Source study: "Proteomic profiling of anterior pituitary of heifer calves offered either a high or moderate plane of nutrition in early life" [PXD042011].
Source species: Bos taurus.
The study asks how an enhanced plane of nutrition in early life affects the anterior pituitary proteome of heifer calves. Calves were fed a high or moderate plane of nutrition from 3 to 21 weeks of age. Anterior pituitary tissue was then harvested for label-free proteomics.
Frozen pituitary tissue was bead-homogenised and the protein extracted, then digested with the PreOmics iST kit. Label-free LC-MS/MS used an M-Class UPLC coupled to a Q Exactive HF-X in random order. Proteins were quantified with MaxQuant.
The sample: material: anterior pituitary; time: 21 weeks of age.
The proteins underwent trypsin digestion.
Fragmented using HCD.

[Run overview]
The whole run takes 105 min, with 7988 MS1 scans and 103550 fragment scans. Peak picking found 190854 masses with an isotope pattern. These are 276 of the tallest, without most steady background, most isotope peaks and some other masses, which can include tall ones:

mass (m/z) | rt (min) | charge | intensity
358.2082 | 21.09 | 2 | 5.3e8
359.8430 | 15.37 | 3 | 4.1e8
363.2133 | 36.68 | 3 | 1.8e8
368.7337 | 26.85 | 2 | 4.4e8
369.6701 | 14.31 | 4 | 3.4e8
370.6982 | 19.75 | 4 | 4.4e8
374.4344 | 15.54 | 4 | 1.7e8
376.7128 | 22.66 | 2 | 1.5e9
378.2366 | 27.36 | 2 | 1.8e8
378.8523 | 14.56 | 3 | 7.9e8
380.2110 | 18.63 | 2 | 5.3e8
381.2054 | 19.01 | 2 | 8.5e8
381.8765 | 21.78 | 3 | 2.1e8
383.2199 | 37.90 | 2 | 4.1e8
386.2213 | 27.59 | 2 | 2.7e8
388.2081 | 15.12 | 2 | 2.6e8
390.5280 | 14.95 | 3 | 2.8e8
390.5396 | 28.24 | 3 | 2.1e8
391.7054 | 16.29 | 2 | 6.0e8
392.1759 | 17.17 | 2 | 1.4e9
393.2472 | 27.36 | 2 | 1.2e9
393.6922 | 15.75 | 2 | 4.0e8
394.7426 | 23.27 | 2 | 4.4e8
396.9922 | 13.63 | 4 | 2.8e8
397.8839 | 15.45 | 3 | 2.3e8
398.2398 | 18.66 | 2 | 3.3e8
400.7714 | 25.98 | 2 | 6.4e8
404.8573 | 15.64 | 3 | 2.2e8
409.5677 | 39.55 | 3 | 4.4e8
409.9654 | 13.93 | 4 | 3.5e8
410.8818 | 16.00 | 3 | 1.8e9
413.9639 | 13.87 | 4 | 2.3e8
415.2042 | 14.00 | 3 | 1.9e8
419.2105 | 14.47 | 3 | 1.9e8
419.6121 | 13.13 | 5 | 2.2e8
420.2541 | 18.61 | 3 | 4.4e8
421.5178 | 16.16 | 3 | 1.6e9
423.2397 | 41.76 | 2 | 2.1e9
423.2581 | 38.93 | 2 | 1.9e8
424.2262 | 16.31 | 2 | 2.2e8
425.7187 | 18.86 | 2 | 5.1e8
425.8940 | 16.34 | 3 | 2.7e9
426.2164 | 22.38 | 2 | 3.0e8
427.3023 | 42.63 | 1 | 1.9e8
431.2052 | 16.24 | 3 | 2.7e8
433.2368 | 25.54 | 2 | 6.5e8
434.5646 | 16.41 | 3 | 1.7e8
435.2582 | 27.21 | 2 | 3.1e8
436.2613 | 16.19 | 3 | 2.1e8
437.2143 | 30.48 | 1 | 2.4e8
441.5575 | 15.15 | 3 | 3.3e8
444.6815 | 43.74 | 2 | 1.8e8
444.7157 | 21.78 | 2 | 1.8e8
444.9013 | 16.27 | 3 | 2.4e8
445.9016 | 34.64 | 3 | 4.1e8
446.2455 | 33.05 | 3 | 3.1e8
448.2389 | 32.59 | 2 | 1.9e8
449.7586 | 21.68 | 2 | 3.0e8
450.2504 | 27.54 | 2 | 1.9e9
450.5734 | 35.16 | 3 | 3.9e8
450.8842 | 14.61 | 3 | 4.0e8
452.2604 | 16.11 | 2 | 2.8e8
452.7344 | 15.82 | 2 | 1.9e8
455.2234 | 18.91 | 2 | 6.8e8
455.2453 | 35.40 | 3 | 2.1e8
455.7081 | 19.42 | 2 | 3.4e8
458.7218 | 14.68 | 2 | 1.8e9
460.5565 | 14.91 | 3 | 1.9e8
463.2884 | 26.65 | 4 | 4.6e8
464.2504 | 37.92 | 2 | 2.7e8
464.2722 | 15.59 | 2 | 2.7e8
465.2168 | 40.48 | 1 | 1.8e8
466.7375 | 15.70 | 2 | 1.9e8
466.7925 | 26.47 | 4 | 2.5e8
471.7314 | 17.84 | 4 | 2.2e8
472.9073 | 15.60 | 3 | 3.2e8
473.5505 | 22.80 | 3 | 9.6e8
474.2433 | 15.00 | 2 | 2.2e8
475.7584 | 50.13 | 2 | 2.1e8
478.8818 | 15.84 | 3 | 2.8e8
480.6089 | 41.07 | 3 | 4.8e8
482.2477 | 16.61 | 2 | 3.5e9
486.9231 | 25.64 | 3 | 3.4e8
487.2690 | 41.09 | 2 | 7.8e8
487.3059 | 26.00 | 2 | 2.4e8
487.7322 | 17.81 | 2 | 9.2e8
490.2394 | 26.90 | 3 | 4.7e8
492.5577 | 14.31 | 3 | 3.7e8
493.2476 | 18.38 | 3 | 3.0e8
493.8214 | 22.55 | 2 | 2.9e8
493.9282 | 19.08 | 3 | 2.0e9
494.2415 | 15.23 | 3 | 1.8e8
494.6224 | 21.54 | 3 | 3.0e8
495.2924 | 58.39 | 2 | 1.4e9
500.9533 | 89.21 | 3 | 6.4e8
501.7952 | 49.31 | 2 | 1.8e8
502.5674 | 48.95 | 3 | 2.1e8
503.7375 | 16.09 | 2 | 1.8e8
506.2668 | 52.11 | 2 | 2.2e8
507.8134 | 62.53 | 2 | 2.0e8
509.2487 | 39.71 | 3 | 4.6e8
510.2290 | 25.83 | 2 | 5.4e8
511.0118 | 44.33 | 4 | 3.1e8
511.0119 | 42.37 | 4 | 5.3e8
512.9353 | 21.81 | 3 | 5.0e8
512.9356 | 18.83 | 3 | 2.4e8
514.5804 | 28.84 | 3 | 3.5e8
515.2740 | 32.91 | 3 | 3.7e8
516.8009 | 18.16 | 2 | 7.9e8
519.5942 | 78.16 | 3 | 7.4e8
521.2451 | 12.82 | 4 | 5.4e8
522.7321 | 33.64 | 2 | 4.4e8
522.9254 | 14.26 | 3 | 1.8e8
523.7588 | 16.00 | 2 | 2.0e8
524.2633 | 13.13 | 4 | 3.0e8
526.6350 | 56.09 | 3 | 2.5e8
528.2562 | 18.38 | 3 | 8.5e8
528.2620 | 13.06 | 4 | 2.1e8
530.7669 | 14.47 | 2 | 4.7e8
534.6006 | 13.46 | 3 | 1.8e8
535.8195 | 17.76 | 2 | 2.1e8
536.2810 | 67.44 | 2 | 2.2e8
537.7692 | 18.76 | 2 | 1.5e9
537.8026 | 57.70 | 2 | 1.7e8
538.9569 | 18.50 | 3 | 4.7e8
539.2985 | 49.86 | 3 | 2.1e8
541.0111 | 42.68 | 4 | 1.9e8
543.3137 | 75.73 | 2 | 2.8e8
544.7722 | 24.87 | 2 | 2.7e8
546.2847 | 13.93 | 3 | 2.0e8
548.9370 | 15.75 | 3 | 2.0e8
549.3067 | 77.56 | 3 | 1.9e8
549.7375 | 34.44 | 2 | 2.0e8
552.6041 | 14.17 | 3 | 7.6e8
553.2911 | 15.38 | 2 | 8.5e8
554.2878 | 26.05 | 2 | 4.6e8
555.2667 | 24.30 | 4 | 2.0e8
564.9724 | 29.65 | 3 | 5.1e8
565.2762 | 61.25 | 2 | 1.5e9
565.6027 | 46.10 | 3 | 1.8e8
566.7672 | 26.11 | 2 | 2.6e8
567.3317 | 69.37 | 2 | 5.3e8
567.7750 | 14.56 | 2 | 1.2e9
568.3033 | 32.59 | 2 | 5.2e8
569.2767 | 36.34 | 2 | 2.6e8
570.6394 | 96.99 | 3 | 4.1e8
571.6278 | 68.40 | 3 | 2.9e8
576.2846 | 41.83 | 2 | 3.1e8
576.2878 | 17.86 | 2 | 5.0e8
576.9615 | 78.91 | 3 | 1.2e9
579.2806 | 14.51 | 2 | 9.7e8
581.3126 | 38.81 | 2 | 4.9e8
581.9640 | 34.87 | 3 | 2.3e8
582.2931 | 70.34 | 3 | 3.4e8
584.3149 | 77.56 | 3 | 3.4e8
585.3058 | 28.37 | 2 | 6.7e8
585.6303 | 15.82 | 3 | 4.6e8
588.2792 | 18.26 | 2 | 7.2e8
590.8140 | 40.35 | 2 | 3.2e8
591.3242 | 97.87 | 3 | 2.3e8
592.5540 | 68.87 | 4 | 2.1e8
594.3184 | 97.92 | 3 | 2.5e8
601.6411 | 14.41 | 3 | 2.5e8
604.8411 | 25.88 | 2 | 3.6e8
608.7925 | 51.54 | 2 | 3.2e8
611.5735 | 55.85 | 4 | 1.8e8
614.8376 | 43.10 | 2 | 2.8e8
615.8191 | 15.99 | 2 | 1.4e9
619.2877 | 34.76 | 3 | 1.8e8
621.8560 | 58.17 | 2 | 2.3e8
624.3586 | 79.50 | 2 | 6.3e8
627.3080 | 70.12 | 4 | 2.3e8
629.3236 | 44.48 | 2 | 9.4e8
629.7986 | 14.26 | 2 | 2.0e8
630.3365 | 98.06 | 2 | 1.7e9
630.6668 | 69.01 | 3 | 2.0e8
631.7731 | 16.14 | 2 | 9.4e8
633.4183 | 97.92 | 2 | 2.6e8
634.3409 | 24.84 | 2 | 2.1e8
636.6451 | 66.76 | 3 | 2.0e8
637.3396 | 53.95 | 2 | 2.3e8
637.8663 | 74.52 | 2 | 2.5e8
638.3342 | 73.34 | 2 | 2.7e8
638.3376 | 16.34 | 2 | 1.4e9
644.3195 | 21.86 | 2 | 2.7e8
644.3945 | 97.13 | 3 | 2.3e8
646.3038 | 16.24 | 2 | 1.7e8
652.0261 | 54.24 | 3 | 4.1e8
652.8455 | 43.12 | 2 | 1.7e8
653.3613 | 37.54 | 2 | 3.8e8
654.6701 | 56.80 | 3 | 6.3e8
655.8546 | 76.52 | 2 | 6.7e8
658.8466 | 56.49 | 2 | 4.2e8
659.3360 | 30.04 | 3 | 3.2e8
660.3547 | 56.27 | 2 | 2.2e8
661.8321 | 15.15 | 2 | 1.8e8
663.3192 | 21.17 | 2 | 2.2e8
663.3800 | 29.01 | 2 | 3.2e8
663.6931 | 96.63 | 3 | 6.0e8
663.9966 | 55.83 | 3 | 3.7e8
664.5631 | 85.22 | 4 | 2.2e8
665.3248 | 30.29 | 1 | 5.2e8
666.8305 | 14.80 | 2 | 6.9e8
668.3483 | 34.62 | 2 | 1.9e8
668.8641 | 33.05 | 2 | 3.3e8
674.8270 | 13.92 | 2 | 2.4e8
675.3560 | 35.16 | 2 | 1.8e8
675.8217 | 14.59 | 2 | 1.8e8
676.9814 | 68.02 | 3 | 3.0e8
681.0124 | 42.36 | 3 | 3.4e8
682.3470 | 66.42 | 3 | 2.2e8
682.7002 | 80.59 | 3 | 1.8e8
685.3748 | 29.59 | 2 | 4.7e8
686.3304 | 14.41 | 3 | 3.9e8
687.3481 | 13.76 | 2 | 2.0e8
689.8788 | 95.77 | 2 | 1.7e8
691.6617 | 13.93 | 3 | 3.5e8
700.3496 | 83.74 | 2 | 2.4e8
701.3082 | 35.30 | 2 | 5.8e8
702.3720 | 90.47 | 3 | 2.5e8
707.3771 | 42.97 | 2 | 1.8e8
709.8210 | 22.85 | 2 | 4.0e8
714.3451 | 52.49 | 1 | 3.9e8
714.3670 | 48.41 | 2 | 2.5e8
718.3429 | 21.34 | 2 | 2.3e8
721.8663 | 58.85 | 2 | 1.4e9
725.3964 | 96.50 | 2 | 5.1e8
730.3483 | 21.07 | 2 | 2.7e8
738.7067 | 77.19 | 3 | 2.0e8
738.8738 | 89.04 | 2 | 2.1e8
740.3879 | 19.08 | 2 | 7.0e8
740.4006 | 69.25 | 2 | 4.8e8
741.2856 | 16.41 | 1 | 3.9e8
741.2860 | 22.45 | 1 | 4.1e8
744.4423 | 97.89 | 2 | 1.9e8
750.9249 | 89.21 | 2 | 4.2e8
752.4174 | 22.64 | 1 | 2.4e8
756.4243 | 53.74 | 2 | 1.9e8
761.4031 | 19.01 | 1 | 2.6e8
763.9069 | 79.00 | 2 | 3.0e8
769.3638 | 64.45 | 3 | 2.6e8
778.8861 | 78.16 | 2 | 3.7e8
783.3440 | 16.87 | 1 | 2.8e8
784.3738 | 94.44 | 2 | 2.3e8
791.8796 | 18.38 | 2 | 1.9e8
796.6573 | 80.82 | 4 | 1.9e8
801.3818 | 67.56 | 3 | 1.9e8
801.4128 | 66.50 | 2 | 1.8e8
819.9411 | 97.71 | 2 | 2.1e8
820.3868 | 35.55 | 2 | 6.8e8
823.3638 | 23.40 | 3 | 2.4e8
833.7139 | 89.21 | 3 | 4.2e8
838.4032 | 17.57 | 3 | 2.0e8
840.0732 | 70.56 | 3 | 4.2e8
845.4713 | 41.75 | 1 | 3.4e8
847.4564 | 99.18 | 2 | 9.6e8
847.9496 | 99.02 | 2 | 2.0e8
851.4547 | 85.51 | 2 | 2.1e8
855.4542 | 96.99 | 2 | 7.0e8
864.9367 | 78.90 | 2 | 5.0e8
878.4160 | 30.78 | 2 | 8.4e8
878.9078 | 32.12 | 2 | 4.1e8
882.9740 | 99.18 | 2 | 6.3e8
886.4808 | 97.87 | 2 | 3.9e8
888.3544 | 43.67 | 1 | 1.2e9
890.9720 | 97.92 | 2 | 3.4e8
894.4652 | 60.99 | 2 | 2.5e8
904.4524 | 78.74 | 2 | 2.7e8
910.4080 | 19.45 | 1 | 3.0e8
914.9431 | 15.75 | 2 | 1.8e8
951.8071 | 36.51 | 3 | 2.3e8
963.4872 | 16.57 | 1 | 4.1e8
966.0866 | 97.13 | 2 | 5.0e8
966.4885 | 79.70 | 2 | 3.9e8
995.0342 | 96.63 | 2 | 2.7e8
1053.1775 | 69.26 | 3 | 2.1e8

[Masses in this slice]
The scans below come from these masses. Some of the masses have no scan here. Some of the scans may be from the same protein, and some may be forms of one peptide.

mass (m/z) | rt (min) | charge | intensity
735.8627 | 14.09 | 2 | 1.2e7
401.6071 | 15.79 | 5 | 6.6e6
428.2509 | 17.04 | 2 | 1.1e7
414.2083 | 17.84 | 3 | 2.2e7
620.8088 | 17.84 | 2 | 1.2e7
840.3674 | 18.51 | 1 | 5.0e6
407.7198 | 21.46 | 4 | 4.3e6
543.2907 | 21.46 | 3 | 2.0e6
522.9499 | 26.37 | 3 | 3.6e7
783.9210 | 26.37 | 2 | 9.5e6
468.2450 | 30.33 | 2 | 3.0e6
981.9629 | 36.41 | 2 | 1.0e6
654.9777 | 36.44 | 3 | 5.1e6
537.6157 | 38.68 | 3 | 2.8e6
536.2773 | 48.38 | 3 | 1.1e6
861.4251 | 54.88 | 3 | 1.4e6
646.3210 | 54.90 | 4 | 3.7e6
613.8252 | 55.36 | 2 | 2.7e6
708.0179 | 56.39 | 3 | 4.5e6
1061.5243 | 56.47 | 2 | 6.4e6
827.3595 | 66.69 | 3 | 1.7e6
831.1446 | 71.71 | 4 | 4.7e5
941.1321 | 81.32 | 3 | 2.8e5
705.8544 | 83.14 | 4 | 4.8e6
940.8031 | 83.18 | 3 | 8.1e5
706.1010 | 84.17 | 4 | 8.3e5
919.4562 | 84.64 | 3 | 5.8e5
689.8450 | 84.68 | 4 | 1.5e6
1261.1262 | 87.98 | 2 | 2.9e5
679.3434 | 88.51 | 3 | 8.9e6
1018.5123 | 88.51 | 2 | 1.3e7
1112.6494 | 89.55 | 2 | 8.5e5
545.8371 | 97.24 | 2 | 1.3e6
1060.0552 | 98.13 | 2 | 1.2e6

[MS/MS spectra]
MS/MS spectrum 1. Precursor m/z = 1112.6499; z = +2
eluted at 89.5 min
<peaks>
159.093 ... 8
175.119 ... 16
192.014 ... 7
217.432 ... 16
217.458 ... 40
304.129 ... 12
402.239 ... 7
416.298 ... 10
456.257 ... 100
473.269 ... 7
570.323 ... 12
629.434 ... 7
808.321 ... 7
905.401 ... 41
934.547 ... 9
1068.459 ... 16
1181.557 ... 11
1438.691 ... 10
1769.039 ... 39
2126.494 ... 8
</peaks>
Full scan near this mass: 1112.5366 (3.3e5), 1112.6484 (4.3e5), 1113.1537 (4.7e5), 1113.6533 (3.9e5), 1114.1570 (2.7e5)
Assignments:
175.119,y1
456.257,b4
934.547,y10
1769.039,y19
Shortlist:
1) ARLDPAALAAQLVPAPAPAAALR (60%)

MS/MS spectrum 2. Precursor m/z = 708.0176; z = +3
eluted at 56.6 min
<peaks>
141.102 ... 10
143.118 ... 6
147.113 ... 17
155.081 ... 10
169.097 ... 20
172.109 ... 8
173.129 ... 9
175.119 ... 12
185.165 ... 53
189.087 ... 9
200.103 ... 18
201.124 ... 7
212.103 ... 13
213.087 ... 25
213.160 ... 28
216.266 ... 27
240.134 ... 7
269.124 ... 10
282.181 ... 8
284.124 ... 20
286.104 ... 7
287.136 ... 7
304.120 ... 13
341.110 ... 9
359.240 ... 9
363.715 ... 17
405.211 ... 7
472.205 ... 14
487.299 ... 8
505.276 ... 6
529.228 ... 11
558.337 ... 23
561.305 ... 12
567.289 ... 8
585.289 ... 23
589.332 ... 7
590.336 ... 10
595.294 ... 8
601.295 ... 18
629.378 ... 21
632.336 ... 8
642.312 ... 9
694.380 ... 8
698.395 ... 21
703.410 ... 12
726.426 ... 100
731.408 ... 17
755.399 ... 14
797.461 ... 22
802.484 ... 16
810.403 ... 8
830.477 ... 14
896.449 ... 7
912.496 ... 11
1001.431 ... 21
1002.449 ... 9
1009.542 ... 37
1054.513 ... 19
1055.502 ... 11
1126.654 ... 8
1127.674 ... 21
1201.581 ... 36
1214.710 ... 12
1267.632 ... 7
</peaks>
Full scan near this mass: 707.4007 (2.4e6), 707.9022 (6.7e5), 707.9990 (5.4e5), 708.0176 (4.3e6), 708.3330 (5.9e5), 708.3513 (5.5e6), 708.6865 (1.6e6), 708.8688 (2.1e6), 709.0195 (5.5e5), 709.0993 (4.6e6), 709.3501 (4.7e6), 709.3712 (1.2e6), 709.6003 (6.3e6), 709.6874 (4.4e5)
Assignments:
175.119,y1
189.087,b2
240.134,int(APA)
282.181,int(PAL)
284.124,int(DPA)
286.104,b3-H2O
359.240,y3
363.715,y7++
472.205,b5
487.299,y4
505.276,y10++
558.337,y5
585.289,b6
629.378,y6
642.312,b7
726.426,y7
755.399,b8
797.461,y8
912.496,y9
1009.542,y10
Shortlist:
1) TSDPALGLENDPDAPAAQLAR (99%)

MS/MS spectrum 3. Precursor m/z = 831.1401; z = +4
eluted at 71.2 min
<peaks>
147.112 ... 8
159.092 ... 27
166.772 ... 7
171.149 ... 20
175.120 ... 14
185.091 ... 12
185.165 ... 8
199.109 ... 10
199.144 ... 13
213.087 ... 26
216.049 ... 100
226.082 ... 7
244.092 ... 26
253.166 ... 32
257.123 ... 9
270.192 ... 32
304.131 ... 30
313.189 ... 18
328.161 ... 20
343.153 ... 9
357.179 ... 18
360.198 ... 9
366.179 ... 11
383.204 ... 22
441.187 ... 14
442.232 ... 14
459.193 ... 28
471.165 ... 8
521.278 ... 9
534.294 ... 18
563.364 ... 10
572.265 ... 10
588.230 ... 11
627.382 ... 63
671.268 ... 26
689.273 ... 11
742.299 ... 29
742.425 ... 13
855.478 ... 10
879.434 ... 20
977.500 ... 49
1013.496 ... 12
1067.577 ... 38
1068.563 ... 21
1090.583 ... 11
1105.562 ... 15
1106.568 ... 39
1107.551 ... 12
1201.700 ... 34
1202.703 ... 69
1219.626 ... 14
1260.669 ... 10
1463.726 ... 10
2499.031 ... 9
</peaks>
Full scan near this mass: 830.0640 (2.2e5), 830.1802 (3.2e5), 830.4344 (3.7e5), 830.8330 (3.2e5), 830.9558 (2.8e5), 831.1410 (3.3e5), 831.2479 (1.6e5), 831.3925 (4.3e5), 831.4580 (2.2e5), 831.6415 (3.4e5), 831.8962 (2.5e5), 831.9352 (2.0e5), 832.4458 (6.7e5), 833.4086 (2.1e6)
Assignments:
175.120,y1
244.092,int(DAG)
253.166,b2-NH3
270.192,b2
534.294,y9++
563.364,b5
627.382,y5
855.478,y7
1013.496,b9
1067.577,y9
Shortlist:
1) LRPPVYDDGPTGPDGEDAGDETPDLDPELLR (60%)
Probably co-isolated: VVNEINIEDLC[Carbamidomethyl]LTK/2 at m/z 830.44, with y1 147.112, b2 199.144, b3 313.189, b4 442.232, y4 521.278, y9 1105.562

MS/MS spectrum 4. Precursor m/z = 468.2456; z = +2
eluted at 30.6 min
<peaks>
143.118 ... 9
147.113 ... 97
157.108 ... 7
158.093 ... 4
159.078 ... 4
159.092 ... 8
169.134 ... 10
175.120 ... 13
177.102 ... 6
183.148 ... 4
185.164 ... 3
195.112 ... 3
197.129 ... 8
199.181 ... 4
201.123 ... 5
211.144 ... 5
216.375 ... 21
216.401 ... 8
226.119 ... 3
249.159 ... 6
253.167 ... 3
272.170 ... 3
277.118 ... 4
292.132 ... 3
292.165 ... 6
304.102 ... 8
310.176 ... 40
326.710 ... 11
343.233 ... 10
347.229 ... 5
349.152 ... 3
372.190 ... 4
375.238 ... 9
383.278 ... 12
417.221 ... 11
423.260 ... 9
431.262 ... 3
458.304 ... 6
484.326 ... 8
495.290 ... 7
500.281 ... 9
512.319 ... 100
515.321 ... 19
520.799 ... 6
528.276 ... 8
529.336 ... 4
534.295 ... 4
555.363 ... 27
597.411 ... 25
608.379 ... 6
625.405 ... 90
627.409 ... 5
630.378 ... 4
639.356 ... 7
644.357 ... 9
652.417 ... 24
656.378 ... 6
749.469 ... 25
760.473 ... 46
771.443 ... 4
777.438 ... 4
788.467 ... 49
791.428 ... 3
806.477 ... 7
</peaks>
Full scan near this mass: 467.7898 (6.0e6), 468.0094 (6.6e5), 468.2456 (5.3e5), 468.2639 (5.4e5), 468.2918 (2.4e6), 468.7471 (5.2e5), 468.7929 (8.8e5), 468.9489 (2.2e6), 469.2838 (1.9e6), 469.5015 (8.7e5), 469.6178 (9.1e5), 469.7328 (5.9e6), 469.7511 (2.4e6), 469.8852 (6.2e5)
Assignments:
147.113,y1
201.123,y4-NH3++
249.159,y5-H2O++
292.132,b3
347.229,y3
515.321,y5
644.357,y6
791.428,y7
Shortlist:
1) SGFEPASLK (98%)
Probably co-isolated: KGGDGIKPPPIIGR/3 at m/z 468.95, with y1 175.120, b6 528.276, y5 555.363, y6 652.417, y7 749.469

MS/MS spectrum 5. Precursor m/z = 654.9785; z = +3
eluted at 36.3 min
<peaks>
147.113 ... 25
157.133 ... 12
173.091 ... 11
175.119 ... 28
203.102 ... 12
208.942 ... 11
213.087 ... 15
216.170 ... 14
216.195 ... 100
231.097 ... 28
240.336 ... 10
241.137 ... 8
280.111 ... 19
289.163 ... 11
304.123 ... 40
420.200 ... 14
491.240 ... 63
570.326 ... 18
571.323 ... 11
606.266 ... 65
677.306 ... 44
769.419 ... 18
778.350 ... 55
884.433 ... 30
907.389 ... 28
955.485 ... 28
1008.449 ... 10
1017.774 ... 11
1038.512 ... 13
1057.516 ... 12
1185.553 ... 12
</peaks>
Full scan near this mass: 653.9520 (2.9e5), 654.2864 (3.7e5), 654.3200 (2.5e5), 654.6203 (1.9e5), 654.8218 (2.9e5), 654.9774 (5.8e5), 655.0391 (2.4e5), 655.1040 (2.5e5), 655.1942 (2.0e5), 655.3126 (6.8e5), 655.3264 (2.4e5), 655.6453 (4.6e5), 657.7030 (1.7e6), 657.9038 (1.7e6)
Assignments:
173.091,int(AT)
175.119,y1
203.102,int(TE-CO)
213.087,int(TE-H2O)
231.097,int(TE)
289.163,y2
420.200,y3
491.240,y4
606.266,y5
677.306,y6
769.419,b6
778.350,y7
884.433,b7
907.389,y8
955.485,b8
1008.449,y9
1038.512,b9-H2O
1185.553,b10
Shortlist:
1) LQRELEDATETADAMNR (99%)

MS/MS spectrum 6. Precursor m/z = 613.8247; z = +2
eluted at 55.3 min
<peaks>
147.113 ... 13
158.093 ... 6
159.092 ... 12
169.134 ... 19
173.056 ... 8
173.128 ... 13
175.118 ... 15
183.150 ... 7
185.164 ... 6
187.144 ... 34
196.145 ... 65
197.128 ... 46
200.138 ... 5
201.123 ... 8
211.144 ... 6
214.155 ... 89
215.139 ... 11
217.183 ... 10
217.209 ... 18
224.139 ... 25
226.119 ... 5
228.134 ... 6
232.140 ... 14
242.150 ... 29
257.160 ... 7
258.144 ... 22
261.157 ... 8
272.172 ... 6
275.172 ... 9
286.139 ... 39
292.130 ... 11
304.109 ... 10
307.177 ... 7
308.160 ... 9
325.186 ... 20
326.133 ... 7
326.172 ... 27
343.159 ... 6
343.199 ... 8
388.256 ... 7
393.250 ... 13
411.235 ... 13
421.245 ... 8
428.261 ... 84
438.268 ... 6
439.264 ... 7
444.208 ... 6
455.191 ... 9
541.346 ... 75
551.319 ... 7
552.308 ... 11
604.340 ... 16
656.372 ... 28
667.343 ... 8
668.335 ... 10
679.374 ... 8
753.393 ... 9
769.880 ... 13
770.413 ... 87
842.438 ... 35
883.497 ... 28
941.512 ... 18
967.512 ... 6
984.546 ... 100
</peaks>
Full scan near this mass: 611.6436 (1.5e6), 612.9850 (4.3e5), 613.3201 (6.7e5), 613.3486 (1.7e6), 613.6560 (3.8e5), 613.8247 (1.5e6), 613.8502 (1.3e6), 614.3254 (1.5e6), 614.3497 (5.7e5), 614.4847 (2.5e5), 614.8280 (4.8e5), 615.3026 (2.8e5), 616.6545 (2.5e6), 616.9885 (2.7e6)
Assignments:
147.113,y1
173.056,b2
257.160,y2-H2O
258.144,a3
275.172,y2
286.139,b3
388.256,y3
551.319,y4
679.374,y5
842.438,y6
941.512,y7
Shortlist:
1) DGLVYQYLQK (90%)

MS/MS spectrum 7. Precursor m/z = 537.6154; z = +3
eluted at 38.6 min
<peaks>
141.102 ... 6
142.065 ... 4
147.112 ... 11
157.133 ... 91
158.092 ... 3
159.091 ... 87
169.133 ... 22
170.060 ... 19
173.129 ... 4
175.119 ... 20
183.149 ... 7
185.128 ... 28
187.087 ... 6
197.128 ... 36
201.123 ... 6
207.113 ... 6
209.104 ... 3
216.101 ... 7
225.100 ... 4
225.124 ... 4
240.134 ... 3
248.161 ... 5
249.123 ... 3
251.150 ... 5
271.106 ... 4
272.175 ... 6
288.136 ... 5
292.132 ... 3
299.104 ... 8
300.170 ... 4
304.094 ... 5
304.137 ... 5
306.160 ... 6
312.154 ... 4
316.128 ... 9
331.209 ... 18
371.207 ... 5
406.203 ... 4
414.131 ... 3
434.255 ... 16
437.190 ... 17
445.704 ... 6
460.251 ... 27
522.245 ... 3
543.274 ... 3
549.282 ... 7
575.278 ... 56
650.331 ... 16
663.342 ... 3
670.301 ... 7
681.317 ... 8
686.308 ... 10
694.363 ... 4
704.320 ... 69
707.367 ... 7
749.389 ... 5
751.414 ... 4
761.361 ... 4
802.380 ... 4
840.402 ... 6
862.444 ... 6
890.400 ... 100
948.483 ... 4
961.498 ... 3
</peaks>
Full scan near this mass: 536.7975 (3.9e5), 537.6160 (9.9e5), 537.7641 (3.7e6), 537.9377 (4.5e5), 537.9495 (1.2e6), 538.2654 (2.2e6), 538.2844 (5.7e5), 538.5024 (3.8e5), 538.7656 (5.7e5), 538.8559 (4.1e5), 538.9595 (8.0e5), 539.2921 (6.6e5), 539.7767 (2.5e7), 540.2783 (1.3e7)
Assignments:
147.112,y1
197.128,a2
207.113,b2-H2O
225.124,b2
312.154,b3
434.255,y3
543.274,y9++
549.282,y4
650.331,y5
663.342,b6
749.389,y6
862.444,b8
948.483,y8
961.498,b9
Shortlist:
1) [Gln->pyro-Glu]-QISTLHAQVTDMRK (90%)
Probably co-isolated: ALWEDEGVR/2 at m/z 537.77, with y1 175.119, b2 185.128, y3 331.209, b3 371.207, y4 460.251, y5 575.278, y6 704.320, y7 890.400

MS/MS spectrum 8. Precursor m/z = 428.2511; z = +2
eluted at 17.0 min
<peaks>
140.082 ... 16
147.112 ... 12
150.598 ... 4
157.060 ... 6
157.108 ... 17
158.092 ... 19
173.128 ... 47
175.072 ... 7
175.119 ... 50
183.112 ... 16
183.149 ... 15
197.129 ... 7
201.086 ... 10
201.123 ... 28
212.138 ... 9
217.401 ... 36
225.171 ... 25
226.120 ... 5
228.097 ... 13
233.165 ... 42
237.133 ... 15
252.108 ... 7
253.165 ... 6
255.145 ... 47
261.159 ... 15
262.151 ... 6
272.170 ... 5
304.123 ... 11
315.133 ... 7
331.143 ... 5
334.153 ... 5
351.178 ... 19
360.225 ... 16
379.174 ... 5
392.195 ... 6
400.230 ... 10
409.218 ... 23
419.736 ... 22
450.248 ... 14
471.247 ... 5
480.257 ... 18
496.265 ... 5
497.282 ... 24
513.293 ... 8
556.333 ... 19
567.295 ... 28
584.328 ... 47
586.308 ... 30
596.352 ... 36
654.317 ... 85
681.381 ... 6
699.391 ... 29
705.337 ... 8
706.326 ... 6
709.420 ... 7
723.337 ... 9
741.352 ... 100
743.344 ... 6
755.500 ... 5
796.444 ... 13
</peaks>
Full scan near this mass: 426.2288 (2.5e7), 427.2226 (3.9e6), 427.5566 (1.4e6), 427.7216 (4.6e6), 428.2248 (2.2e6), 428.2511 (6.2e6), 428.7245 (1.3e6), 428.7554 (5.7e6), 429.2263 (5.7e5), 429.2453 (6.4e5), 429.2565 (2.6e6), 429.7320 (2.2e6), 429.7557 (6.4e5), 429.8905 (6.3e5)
Assignments:
157.108,y1-H2O
158.092,y1-NH3
175.119,y1
226.120,int(GAP)
253.165,b2-NH3
255.145,y2-NH3
272.170,y2
400.230,y4
419.736,prec-NH3++
496.265,b4-NH3
513.293,b4
556.333,a5
584.328,b5
586.308,y5
681.381,b6
699.391,y6
Shortlist:
1) RIWGAPR (99%)

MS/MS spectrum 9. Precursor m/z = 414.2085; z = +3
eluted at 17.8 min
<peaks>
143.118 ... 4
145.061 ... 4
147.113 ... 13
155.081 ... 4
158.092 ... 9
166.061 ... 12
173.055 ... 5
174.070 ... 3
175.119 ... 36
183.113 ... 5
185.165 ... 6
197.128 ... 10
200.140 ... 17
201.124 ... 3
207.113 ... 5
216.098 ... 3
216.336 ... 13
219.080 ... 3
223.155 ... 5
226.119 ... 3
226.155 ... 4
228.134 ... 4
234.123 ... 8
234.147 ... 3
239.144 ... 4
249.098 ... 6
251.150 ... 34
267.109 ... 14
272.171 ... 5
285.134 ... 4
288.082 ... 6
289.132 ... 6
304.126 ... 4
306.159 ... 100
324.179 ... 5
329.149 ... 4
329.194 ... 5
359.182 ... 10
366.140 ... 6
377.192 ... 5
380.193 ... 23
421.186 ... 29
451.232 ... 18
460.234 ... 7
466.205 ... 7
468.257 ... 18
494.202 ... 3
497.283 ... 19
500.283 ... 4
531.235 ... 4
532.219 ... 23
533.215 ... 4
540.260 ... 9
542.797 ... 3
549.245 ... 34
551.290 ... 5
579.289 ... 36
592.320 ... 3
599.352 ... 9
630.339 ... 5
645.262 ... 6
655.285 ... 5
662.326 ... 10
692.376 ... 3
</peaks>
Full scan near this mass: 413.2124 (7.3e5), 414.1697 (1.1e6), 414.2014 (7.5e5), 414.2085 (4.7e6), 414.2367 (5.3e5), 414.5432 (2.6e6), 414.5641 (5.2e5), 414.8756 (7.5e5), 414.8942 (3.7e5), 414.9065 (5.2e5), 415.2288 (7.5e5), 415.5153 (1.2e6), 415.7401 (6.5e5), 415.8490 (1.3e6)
Assignments:
158.092,y1-NH3
175.119,y1
223.155,a2
226.119,b4++
249.098,int(HE-H2O)
251.150,b2
267.109,int(HE)
289.132,y2-NH3
306.159,y2
329.149,int(EAQ)
380.193,b3
421.186,y3
451.232,b4
466.205,int(HEAQ)
531.235,y4-H2O
532.219,y4-NH3
549.245,y4
551.290,a5
579.289,b5
662.326,y5
692.376,b6
Shortlist:
1) IHEAQIQDMR (99%)

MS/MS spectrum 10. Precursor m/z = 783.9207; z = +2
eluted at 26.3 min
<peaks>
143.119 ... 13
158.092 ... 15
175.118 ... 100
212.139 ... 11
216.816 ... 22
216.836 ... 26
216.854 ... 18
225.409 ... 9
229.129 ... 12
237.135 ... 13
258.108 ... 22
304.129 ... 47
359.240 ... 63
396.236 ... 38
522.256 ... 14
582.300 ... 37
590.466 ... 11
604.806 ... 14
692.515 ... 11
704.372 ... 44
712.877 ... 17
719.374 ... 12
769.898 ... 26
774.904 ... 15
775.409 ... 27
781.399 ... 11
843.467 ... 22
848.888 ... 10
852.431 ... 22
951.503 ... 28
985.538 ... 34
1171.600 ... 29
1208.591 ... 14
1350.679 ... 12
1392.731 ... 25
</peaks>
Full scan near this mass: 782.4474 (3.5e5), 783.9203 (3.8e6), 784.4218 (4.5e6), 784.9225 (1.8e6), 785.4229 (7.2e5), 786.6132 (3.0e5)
Assignments:
158.092,y1-NH3
175.118,y1
212.139,a3
229.129,y2-NH3
258.108,int(QE)
359.240,y3
396.236,b4
582.300,b6
604.806,b13++
704.372,y14-NH3++
712.877,y14++
774.904,prec-H2O++
775.409,prec-NH3++
781.399,b9
843.467,y8
852.431,b10
951.503,b11
985.538,y10
1171.600,y12
1208.591,b13
1392.731,b15
Shortlist:
1) AAPRGEAAGAVQELAR (99%)

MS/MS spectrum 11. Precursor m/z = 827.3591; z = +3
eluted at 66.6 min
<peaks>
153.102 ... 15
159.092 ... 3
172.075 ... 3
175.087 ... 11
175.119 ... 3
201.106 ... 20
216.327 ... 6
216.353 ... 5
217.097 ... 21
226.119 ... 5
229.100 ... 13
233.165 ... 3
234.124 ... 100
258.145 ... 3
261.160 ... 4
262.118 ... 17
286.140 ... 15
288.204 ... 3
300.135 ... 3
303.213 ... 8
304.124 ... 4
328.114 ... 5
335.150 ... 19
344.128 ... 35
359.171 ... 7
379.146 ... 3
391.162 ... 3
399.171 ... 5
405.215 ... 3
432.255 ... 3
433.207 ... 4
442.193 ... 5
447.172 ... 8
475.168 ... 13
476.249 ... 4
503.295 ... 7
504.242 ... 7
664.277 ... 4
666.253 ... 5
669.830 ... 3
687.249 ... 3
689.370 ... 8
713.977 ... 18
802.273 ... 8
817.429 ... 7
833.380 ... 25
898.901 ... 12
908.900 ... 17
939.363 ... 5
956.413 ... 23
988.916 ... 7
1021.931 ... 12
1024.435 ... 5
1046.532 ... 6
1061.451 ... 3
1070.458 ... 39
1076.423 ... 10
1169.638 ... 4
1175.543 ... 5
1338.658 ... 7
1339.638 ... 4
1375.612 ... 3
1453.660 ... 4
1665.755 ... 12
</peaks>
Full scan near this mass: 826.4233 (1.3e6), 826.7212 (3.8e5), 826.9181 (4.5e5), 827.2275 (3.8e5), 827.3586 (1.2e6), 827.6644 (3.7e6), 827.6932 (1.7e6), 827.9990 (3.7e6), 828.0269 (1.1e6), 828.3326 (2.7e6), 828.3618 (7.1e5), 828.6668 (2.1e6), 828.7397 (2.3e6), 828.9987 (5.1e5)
Assignments:
175.119,y1
258.145,a3
286.140,b3
335.150,y2
405.215,a4
433.207,b4
476.249,a5
504.242,b5
664.277,b6
666.253,y5
898.901,b16-H2O++
908.900,y15++
939.363,y7
988.916,y16++
1024.435,y17++
1076.423,y8
1375.612,y11
Shortlist:
1) GDLFAC[Carbamidomethyl]PQTDSLVHC[Carbamidomethyl]ISEDC[Carbamidomethyl]R (99%)

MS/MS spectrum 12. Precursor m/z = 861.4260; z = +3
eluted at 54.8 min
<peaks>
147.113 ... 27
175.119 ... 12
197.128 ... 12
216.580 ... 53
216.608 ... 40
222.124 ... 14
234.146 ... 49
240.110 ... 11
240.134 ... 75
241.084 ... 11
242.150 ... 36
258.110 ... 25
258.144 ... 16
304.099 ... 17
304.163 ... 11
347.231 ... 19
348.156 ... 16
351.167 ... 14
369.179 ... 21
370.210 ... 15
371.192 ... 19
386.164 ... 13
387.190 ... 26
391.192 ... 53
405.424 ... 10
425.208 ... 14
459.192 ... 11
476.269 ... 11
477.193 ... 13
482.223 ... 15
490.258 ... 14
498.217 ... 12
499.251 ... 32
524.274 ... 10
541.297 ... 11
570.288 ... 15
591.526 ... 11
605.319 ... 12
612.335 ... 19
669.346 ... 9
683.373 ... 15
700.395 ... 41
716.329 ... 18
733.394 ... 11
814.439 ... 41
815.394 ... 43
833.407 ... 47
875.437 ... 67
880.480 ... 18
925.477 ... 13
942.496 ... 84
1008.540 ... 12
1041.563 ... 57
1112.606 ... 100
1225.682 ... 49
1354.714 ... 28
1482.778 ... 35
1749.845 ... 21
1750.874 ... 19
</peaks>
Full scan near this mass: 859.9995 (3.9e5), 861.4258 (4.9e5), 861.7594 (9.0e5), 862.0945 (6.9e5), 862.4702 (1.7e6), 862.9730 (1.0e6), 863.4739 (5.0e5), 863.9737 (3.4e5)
Assignments:
147.113,y1
234.146,y2
240.134,b2-H2O
258.144,b2
347.231,y3
348.156,int(EFA)
369.179,b3-H2O
387.190,b3
476.269,y4
498.217,b4-H2O
605.319,y5
716.329,b6-H2O
815.394,b7-H2O
833.407,b7
875.437,y15++
880.480,y7
1008.540,y8
1749.845,y15
Shortlist:
1) EKEEFAVPENSSVQQFKEEISK (99%)

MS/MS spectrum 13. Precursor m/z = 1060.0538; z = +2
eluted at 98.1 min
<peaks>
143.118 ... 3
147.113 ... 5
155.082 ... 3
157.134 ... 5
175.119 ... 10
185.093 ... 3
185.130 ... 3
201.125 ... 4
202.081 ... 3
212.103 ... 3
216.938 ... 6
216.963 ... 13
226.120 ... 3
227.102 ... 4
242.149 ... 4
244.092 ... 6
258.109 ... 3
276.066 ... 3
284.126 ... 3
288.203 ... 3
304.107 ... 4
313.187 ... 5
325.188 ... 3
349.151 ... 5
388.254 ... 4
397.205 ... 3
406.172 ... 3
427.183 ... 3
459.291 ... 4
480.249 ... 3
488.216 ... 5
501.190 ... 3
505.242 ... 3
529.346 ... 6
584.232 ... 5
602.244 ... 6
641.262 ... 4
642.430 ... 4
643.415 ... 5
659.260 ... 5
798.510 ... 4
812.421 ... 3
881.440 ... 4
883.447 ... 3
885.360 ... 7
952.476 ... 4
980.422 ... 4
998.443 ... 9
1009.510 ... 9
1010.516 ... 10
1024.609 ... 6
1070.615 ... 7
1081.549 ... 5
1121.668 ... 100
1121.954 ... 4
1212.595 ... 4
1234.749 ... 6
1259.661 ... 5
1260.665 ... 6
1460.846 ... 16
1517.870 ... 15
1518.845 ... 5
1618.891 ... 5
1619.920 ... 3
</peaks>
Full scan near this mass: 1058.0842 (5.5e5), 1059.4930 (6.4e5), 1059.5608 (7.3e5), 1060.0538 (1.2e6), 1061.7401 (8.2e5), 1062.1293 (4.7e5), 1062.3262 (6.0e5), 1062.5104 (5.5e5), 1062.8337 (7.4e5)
Assignments:
155.082,int(GP)
157.134,int(AL-CO)
175.119,y1
185.130,int(AL)
227.102,int(PE)
242.149,int(LGA)
244.092,int(DQ)
258.109,b3
284.126,int(GPE)
288.203,y2
397.205,int(GPEL)
480.249,int(PPEGV)
501.190,b5
529.346,y5
584.232,b6-H2O
602.244,b6
641.262,b7-H2O
642.430,y6
659.260,b7
798.510,y8
885.360,b9
980.422,b10-H2O
998.443,b10
1024.609,y10
1121.668,y11
1234.749,y12
1460.846,y14
1517.870,y15
Shortlist:
1) AADQDTGPELPPEGVLGALLR (99%)

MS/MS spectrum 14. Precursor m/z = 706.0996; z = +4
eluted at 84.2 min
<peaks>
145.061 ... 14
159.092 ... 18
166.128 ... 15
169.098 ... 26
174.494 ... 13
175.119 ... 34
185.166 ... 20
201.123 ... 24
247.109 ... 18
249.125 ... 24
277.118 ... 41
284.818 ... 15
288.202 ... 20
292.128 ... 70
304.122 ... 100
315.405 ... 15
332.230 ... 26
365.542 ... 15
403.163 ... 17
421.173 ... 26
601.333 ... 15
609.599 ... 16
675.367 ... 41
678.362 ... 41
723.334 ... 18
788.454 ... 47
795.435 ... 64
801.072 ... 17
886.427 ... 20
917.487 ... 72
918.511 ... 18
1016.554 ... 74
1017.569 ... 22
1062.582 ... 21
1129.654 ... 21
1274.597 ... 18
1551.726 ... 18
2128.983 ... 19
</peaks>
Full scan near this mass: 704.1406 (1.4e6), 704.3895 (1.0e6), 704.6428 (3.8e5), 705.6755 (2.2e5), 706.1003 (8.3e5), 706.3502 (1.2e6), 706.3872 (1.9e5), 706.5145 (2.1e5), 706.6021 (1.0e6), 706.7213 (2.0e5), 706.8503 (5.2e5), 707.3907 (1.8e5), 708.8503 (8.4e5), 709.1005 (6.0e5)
Assignments:
145.061,b2
292.128,b3
332.230,y3
403.163,b4-H2O
421.173,b4
675.367,y6
788.454,y7
801.072,y22+++
917.487,b9
1016.554,y9
1129.654,y10
2128.983,b20-H2O
Shortlist:
1) SGFEPASLKEEMGEEAIVELVEN[Deamidated]GKK (85%)

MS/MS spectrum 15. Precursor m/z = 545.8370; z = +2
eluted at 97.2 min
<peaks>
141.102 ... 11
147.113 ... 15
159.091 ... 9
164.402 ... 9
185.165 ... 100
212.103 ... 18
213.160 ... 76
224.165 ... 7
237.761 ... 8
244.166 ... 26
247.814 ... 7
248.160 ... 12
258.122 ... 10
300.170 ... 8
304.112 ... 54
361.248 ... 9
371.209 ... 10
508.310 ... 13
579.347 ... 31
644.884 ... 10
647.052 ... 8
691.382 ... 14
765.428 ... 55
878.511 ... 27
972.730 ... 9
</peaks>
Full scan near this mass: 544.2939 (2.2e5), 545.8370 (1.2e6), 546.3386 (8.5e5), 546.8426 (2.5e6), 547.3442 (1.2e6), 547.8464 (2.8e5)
Assignments:
147.113,y1
159.091,imm. W
185.165,a2
213.160,b2
248.160,y2
258.122,int(WA)
300.170,int(IW)
361.248,y3
371.209,int(IWA)
508.310,y4
579.347,y5
765.428,y6
878.511,y7
Shortlist:
1) VLIWAFLTK (99%)

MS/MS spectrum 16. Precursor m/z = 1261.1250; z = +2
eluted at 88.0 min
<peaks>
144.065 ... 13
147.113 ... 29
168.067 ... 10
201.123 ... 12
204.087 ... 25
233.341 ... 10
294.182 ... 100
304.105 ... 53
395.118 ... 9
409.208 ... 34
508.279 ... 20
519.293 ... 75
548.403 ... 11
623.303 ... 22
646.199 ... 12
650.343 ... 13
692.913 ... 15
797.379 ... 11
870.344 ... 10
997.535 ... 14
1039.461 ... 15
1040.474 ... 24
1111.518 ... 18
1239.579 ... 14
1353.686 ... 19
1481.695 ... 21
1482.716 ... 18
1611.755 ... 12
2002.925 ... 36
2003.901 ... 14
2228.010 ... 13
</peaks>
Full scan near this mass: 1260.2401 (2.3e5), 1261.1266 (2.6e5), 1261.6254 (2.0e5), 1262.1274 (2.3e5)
Assignments:
147.113,y1
294.182,y2
519.293,y5
997.535,b9
Shortlist:
1) DVDRIIGLDQVAGMSETAMPGAFK (60%)

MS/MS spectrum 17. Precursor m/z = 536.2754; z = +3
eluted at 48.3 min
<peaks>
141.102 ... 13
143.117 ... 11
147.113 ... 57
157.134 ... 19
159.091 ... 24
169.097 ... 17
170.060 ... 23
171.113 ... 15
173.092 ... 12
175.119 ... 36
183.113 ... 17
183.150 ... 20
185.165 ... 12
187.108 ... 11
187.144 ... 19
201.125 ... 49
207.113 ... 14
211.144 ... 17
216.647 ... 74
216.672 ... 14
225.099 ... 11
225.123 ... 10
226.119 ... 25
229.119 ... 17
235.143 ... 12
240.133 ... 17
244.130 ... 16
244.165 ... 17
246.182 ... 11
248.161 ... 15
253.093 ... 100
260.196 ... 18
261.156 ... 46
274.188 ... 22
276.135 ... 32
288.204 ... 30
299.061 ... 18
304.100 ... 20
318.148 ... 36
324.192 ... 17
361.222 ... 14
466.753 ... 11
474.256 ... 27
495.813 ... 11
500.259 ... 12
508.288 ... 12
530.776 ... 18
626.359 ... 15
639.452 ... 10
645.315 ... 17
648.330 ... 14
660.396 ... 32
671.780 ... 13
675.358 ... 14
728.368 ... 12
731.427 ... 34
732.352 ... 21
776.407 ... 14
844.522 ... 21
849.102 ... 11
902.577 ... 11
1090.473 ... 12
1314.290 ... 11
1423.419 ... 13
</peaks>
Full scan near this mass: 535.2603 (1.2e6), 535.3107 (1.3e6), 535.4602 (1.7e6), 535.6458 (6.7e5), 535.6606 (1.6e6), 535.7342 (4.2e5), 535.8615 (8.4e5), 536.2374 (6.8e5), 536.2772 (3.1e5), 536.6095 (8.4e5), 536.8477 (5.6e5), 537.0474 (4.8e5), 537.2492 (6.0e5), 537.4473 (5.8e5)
Assignments: nothing assigned
Shortlist: no reliable match

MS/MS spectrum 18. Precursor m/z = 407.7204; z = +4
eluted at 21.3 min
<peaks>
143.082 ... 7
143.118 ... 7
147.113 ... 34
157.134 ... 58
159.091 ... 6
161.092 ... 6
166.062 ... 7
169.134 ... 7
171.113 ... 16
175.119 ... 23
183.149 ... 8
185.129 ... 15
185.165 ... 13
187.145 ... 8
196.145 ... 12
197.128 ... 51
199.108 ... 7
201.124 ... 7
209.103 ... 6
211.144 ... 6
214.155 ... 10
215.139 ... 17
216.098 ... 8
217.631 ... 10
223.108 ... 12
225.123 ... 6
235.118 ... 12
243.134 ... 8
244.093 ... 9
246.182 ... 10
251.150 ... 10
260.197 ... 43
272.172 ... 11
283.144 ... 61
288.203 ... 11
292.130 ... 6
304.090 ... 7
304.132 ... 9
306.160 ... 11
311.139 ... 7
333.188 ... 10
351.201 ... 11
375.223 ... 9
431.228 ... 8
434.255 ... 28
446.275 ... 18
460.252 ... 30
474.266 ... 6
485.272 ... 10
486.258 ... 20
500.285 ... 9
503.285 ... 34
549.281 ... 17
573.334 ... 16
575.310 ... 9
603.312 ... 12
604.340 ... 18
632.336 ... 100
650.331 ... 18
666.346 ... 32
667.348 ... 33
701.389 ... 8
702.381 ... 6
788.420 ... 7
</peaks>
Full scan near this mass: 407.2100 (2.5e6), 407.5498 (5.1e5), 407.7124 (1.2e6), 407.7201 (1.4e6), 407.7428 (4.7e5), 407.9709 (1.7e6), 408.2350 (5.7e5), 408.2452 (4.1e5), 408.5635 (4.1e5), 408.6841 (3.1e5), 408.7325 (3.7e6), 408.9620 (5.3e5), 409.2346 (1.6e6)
Against scan 7, this peptide measures about 17.03 Da heavier. The peaks in common include scan 7's y1, y3, y4 and y5.
Assignments:
147.113,y1
214.155,a2
217.631,y3++
225.123,b2-NH3
431.228,b8-H2O++
434.255,y3
549.281,y4
650.331,y5
Shortlist:
1) QISTLHAQVTDMRK (90%)

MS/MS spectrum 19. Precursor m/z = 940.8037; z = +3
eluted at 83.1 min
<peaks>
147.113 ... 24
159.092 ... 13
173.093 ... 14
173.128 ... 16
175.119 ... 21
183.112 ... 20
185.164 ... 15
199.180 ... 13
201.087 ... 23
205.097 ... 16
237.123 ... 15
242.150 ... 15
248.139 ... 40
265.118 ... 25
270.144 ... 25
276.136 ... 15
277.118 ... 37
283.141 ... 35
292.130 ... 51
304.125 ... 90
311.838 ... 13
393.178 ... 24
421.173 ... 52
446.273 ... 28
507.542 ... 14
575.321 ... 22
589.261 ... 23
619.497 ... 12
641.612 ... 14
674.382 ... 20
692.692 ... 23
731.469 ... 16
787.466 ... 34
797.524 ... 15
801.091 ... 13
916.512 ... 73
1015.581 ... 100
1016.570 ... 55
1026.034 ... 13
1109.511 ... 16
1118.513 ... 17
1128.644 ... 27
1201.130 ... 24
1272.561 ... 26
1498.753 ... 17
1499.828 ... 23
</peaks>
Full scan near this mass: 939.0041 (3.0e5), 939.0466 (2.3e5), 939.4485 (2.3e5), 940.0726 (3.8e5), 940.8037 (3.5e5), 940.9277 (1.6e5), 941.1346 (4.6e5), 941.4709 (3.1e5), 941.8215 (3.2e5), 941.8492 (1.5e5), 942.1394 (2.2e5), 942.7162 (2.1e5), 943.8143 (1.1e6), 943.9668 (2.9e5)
Relative to scan 14, this peptide measures about 0.98 Da lighter. Recurring here: scan 14's b3 and b4. Moved by the same mass: that scan's y6 to 674.382, y7 to 787.466, y9 to 1015.581.
Assignments:
147.113,y1
292.130,b3
393.178,a4
421.173,b4
446.273,y4
575.321,y5
589.261,b6
674.382,y6
787.466,y7
916.512,y8
1015.581,y9
Shortlist:
1) SGFEPASLKEEMGEEAIVELVENGKK (90%)

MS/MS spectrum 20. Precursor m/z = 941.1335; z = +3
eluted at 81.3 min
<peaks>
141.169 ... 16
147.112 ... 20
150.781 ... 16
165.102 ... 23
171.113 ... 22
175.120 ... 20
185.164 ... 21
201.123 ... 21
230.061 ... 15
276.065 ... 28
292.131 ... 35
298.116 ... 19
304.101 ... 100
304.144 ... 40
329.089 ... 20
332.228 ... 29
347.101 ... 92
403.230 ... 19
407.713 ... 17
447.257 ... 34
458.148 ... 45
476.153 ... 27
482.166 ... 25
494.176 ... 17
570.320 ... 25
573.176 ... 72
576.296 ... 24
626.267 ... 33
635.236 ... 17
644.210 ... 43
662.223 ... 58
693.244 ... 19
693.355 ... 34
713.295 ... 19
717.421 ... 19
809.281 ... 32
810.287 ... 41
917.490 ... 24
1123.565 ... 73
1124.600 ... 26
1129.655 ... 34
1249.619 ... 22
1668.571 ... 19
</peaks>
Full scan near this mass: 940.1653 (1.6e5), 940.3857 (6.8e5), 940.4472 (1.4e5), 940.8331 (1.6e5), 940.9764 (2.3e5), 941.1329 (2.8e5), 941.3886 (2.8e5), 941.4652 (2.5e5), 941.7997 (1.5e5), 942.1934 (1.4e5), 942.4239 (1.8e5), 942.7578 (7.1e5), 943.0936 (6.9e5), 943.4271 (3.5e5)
The same neutral mass as scan 14, in a different charge state, but 3 min earlier. Shared peaks include that scan's b3, b9, y3 and y10.
Assignments:
147.112,y1
292.131,b3
332.228,y3
447.257,y4
576.296,y5
917.490,b9
1123.565,b21++
1129.655,y10
Shortlist:
1) SGFEPASLKEEMGEEAIVELVEN[Deamidated]GKK (90%)

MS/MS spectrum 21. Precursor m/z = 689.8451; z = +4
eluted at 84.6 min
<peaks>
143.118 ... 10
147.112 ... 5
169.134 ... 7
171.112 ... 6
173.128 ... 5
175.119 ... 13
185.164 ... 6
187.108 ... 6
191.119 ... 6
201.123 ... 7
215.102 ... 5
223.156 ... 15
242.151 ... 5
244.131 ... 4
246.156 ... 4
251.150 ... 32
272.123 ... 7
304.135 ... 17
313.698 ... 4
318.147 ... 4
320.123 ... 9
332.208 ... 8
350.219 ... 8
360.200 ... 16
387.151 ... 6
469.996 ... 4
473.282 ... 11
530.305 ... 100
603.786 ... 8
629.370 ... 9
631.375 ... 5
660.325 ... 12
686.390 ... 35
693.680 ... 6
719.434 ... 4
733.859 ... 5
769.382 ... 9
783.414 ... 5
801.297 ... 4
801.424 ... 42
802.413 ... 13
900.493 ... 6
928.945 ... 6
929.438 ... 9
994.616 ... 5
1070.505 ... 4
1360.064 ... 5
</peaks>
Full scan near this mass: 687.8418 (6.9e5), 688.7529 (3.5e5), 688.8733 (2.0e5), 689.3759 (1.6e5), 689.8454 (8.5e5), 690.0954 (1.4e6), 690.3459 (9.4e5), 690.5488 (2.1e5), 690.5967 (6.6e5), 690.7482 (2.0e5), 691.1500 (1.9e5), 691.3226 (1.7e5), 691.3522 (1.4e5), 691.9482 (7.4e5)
Assignments:
143.118,int(GI-CO)
171.112,int(GI)
175.119,y1
187.108,int(DV-CO)
215.102,int(DV)
223.156,a2
246.156,y2
251.150,b2
272.123,int(GDV)
320.123,int(FGD)
332.208,b3-H2O
350.219,b3
360.200,y3
387.151,int(GDVD)
473.282,y4
530.305,y5
603.786,b11++
629.370,y6
660.325,b12++
686.390,y7
733.859,b13++
769.382,b14++
783.414,y8-H2O
801.424,y8
900.493,y9
928.945,b17++
Shortlist:
1) HLVGGERDPMNLFAFGDVDGVGINAR (99%)

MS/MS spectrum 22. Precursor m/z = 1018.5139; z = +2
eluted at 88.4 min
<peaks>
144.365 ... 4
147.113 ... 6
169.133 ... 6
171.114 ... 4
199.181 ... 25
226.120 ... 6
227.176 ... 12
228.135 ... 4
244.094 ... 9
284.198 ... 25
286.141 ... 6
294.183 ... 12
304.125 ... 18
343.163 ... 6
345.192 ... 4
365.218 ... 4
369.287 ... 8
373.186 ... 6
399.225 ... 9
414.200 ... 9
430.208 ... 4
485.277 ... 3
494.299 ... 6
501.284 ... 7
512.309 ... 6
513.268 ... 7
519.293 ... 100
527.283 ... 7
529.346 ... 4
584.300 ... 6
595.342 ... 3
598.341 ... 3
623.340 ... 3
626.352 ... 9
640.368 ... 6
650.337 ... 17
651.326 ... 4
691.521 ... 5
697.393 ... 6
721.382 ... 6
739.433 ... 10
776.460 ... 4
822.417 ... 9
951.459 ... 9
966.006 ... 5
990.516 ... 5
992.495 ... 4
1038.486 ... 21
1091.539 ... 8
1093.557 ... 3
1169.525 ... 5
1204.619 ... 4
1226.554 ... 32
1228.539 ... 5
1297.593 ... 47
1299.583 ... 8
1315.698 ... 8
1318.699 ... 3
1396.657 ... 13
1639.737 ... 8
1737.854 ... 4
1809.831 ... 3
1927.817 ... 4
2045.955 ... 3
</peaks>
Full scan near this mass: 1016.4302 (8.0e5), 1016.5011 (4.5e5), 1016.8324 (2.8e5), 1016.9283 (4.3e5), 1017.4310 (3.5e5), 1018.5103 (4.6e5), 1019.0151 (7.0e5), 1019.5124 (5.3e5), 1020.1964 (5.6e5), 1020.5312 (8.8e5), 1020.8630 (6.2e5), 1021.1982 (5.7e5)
Assignments:
147.113,y1
171.114,int(IG)
199.181,a2
226.120,int(PGA)
227.176,b2
228.135,int(QV)
244.094,int(DQ)
284.198,b3
286.141,int(GLD)
294.183,y2
343.163,int(DQV)
365.218,y3
373.186,int(PGAF)
399.225,int(IGLD)
414.200,int(GLDQ)
494.299,b5-H2O
512.309,b5
519.293,y5
623.340,b6-NH3
640.368,b6
650.337,y6
739.433,b7
822.417,y8
951.459,y9
1038.486,y10
1169.525,y11
1226.554,y12
1297.593,y13
1396.657,y14
1639.737,y16
1809.831,y18
Shortlist:
1) IIGLDQVAGMSETAMPGAFK (99%)

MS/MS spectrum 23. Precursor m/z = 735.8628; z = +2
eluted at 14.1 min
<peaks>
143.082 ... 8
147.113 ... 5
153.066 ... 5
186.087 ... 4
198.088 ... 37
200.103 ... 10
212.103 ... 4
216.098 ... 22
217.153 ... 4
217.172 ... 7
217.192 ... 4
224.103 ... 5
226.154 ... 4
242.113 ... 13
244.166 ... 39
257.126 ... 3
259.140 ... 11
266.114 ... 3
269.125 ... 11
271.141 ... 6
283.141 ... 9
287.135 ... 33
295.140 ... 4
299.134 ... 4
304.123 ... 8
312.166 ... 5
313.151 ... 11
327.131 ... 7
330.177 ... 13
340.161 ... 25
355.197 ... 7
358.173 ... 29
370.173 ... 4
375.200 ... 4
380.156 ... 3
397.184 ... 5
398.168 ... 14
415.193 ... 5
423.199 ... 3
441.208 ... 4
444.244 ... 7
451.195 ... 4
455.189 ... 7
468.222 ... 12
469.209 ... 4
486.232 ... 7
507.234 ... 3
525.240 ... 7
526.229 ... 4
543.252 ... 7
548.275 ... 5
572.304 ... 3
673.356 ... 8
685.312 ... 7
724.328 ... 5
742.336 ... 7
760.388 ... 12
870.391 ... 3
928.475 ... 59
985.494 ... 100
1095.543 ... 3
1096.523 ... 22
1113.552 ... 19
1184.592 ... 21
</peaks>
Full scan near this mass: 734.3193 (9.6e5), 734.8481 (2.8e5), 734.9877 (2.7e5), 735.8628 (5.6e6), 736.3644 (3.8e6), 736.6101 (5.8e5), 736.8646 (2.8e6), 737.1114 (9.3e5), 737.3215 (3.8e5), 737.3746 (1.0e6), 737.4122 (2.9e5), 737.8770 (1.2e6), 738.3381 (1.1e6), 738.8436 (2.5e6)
Assignments:
143.082,int(AA)
147.113,y1
186.087,int(QG)
198.088,b3-H2O
200.103,int(AQ)
216.098,b3
226.154,y2-H2O
244.166,y2
257.126,int(AQG)
259.140,a4
269.125,b4-H2O
271.141,int(AAQ)
283.141,int(QGP)
287.135,b4
313.151,int(GPAS)
330.177,a5
340.161,b5-H2O
355.197,y3-H2O
358.173,b5
444.244,y4
468.222,b6-H2O
469.209,b6-NH3
486.232,b6
525.240,b7-H2O
526.229,b7-NH3
543.252,b7
548.275,y11-H2O++
572.304,y5
673.356,y6
760.388,y7
928.475,y9
985.494,y10
1095.543,y11-H2O
1096.523,y11-NH3
1113.552,y11
1184.592,y12
Shortlist:
1) GSAAAQGPASTQAEPK (99%)

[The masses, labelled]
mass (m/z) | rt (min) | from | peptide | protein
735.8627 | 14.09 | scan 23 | GSAAAQGPASTQAEPK | UBQLN2
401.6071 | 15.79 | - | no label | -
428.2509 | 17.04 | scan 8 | RIWGAPR | PCSK1N
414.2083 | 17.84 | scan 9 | IHEAQIQDMR | MYH9
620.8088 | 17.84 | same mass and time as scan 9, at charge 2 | IHEAQIQDMR | MYH9
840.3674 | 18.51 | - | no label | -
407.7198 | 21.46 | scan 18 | QISTLHAQVTDMRK | MYH9
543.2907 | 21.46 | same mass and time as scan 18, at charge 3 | QISTLHAQVTDMRK | MYH9
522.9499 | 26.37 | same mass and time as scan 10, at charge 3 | AAPRGEAAGAVQELAR | PCSK1N
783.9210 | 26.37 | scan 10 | AAPRGEAAGAVQELAR | PCSK1N
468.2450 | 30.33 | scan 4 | SGFEPASLK | MYH9
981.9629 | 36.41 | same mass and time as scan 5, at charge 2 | LQRELEDATETADAMNR | MYH9
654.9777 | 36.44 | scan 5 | LQRELEDATETADAMNR | MYH9
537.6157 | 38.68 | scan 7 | [Gln->pyro-Glu]-QISTLHAQVTDMRK | MYH9
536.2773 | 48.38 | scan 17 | no label | -
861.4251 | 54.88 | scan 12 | EKEEFAVPENSSVQQFKEEISK | a variant or close relative of UBQLN2
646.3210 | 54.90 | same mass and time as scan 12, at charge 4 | EKEEFAVPENSSVQQFKEEISK | a variant or close relative of UBQLN2
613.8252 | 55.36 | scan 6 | DGLVYQYLQK | NHLRC2
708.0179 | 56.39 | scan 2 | TSDPALGLENDPDAPAAQLAR | PCSK1N
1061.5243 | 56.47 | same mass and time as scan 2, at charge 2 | TSDPALGLENDPDAPAAQLAR | PCSK1N
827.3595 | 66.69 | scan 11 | GDLFAC[Carbamidomethyl]PQTDSLVHC[Carbamidomethyl]ISEDC[Carbamidomethyl]R | OARD1
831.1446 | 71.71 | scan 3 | LRPPVYDDGPTGPDGEDAGDETPDLDPELLR (uncertain) | PCSK1N, if the peptide is right
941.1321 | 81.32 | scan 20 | SGFEPASLKEEMGEEAIVELVEN[Deamidated]GKK | MYH9
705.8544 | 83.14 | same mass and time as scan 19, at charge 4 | SGFEPASLKEEMGEEAIVELVENGKK | MYH9
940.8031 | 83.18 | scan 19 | SGFEPASLKEEMGEEAIVELVENGKK | MYH9
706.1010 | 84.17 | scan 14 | SGFEPASLKEEMGEEAIVELVEN[Deamidated]GKK | MYH9
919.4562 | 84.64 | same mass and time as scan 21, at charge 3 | HLVGGERDPMNLFAFGDVDGVGINAR | NHLRC2
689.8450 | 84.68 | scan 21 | HLVGGERDPMNLFAFGDVDGVGINAR | NHLRC2
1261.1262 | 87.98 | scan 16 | DVDRIIGLDQVAGMSETAMPGAFK (uncertain) | MYH9, if the peptide is right
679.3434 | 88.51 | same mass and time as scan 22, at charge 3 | IIGLDQVAGMSETAMPGAFK | MYH9
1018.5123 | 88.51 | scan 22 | IIGLDQVAGMSETAMPGAFK | MYH9
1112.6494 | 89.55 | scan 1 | ARLDPAALAAQLVPAPAPAAALR (uncertain) | PCSK1N, if the peptide is right
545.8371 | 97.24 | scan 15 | VLIWAFLTK | GPA33
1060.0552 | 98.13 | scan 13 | AADQDTGPELPPEGVLGALLR | PCSK1N

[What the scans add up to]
- Scans 2, 8, 10 and 13: 4 peptides of Proprotein convertase subtilisin/kexin type 1 inhibitor (PCSK1N, F6Q794). These scans cover residues 106-121, 155-182 and 265-285 of its 303 residues. Scans 1 and 3 may belong here too.
- Scans 4, 5, 7, 9, 14, 18, 19, 20 and 22: 6 peptides of Myosin-9 (MYH9, F1MQ37). These scans cover residues 39-64, 618-637, 1182-1191, 1358-1371 and 1896-1912 of its 1965 residues. Scan 16 may belong here too.
- Scans 6 and 21: 2 peptides of NHL repeat-containing protein 2 (NHLRC2, A4IF69). These scans cover residues 35-44 and 448-473 of its 726 residues.
- Scans 12 and 23: 2 peptides of Ubiquilin 2 (UBQLN2, G5E628) or of its close relatives.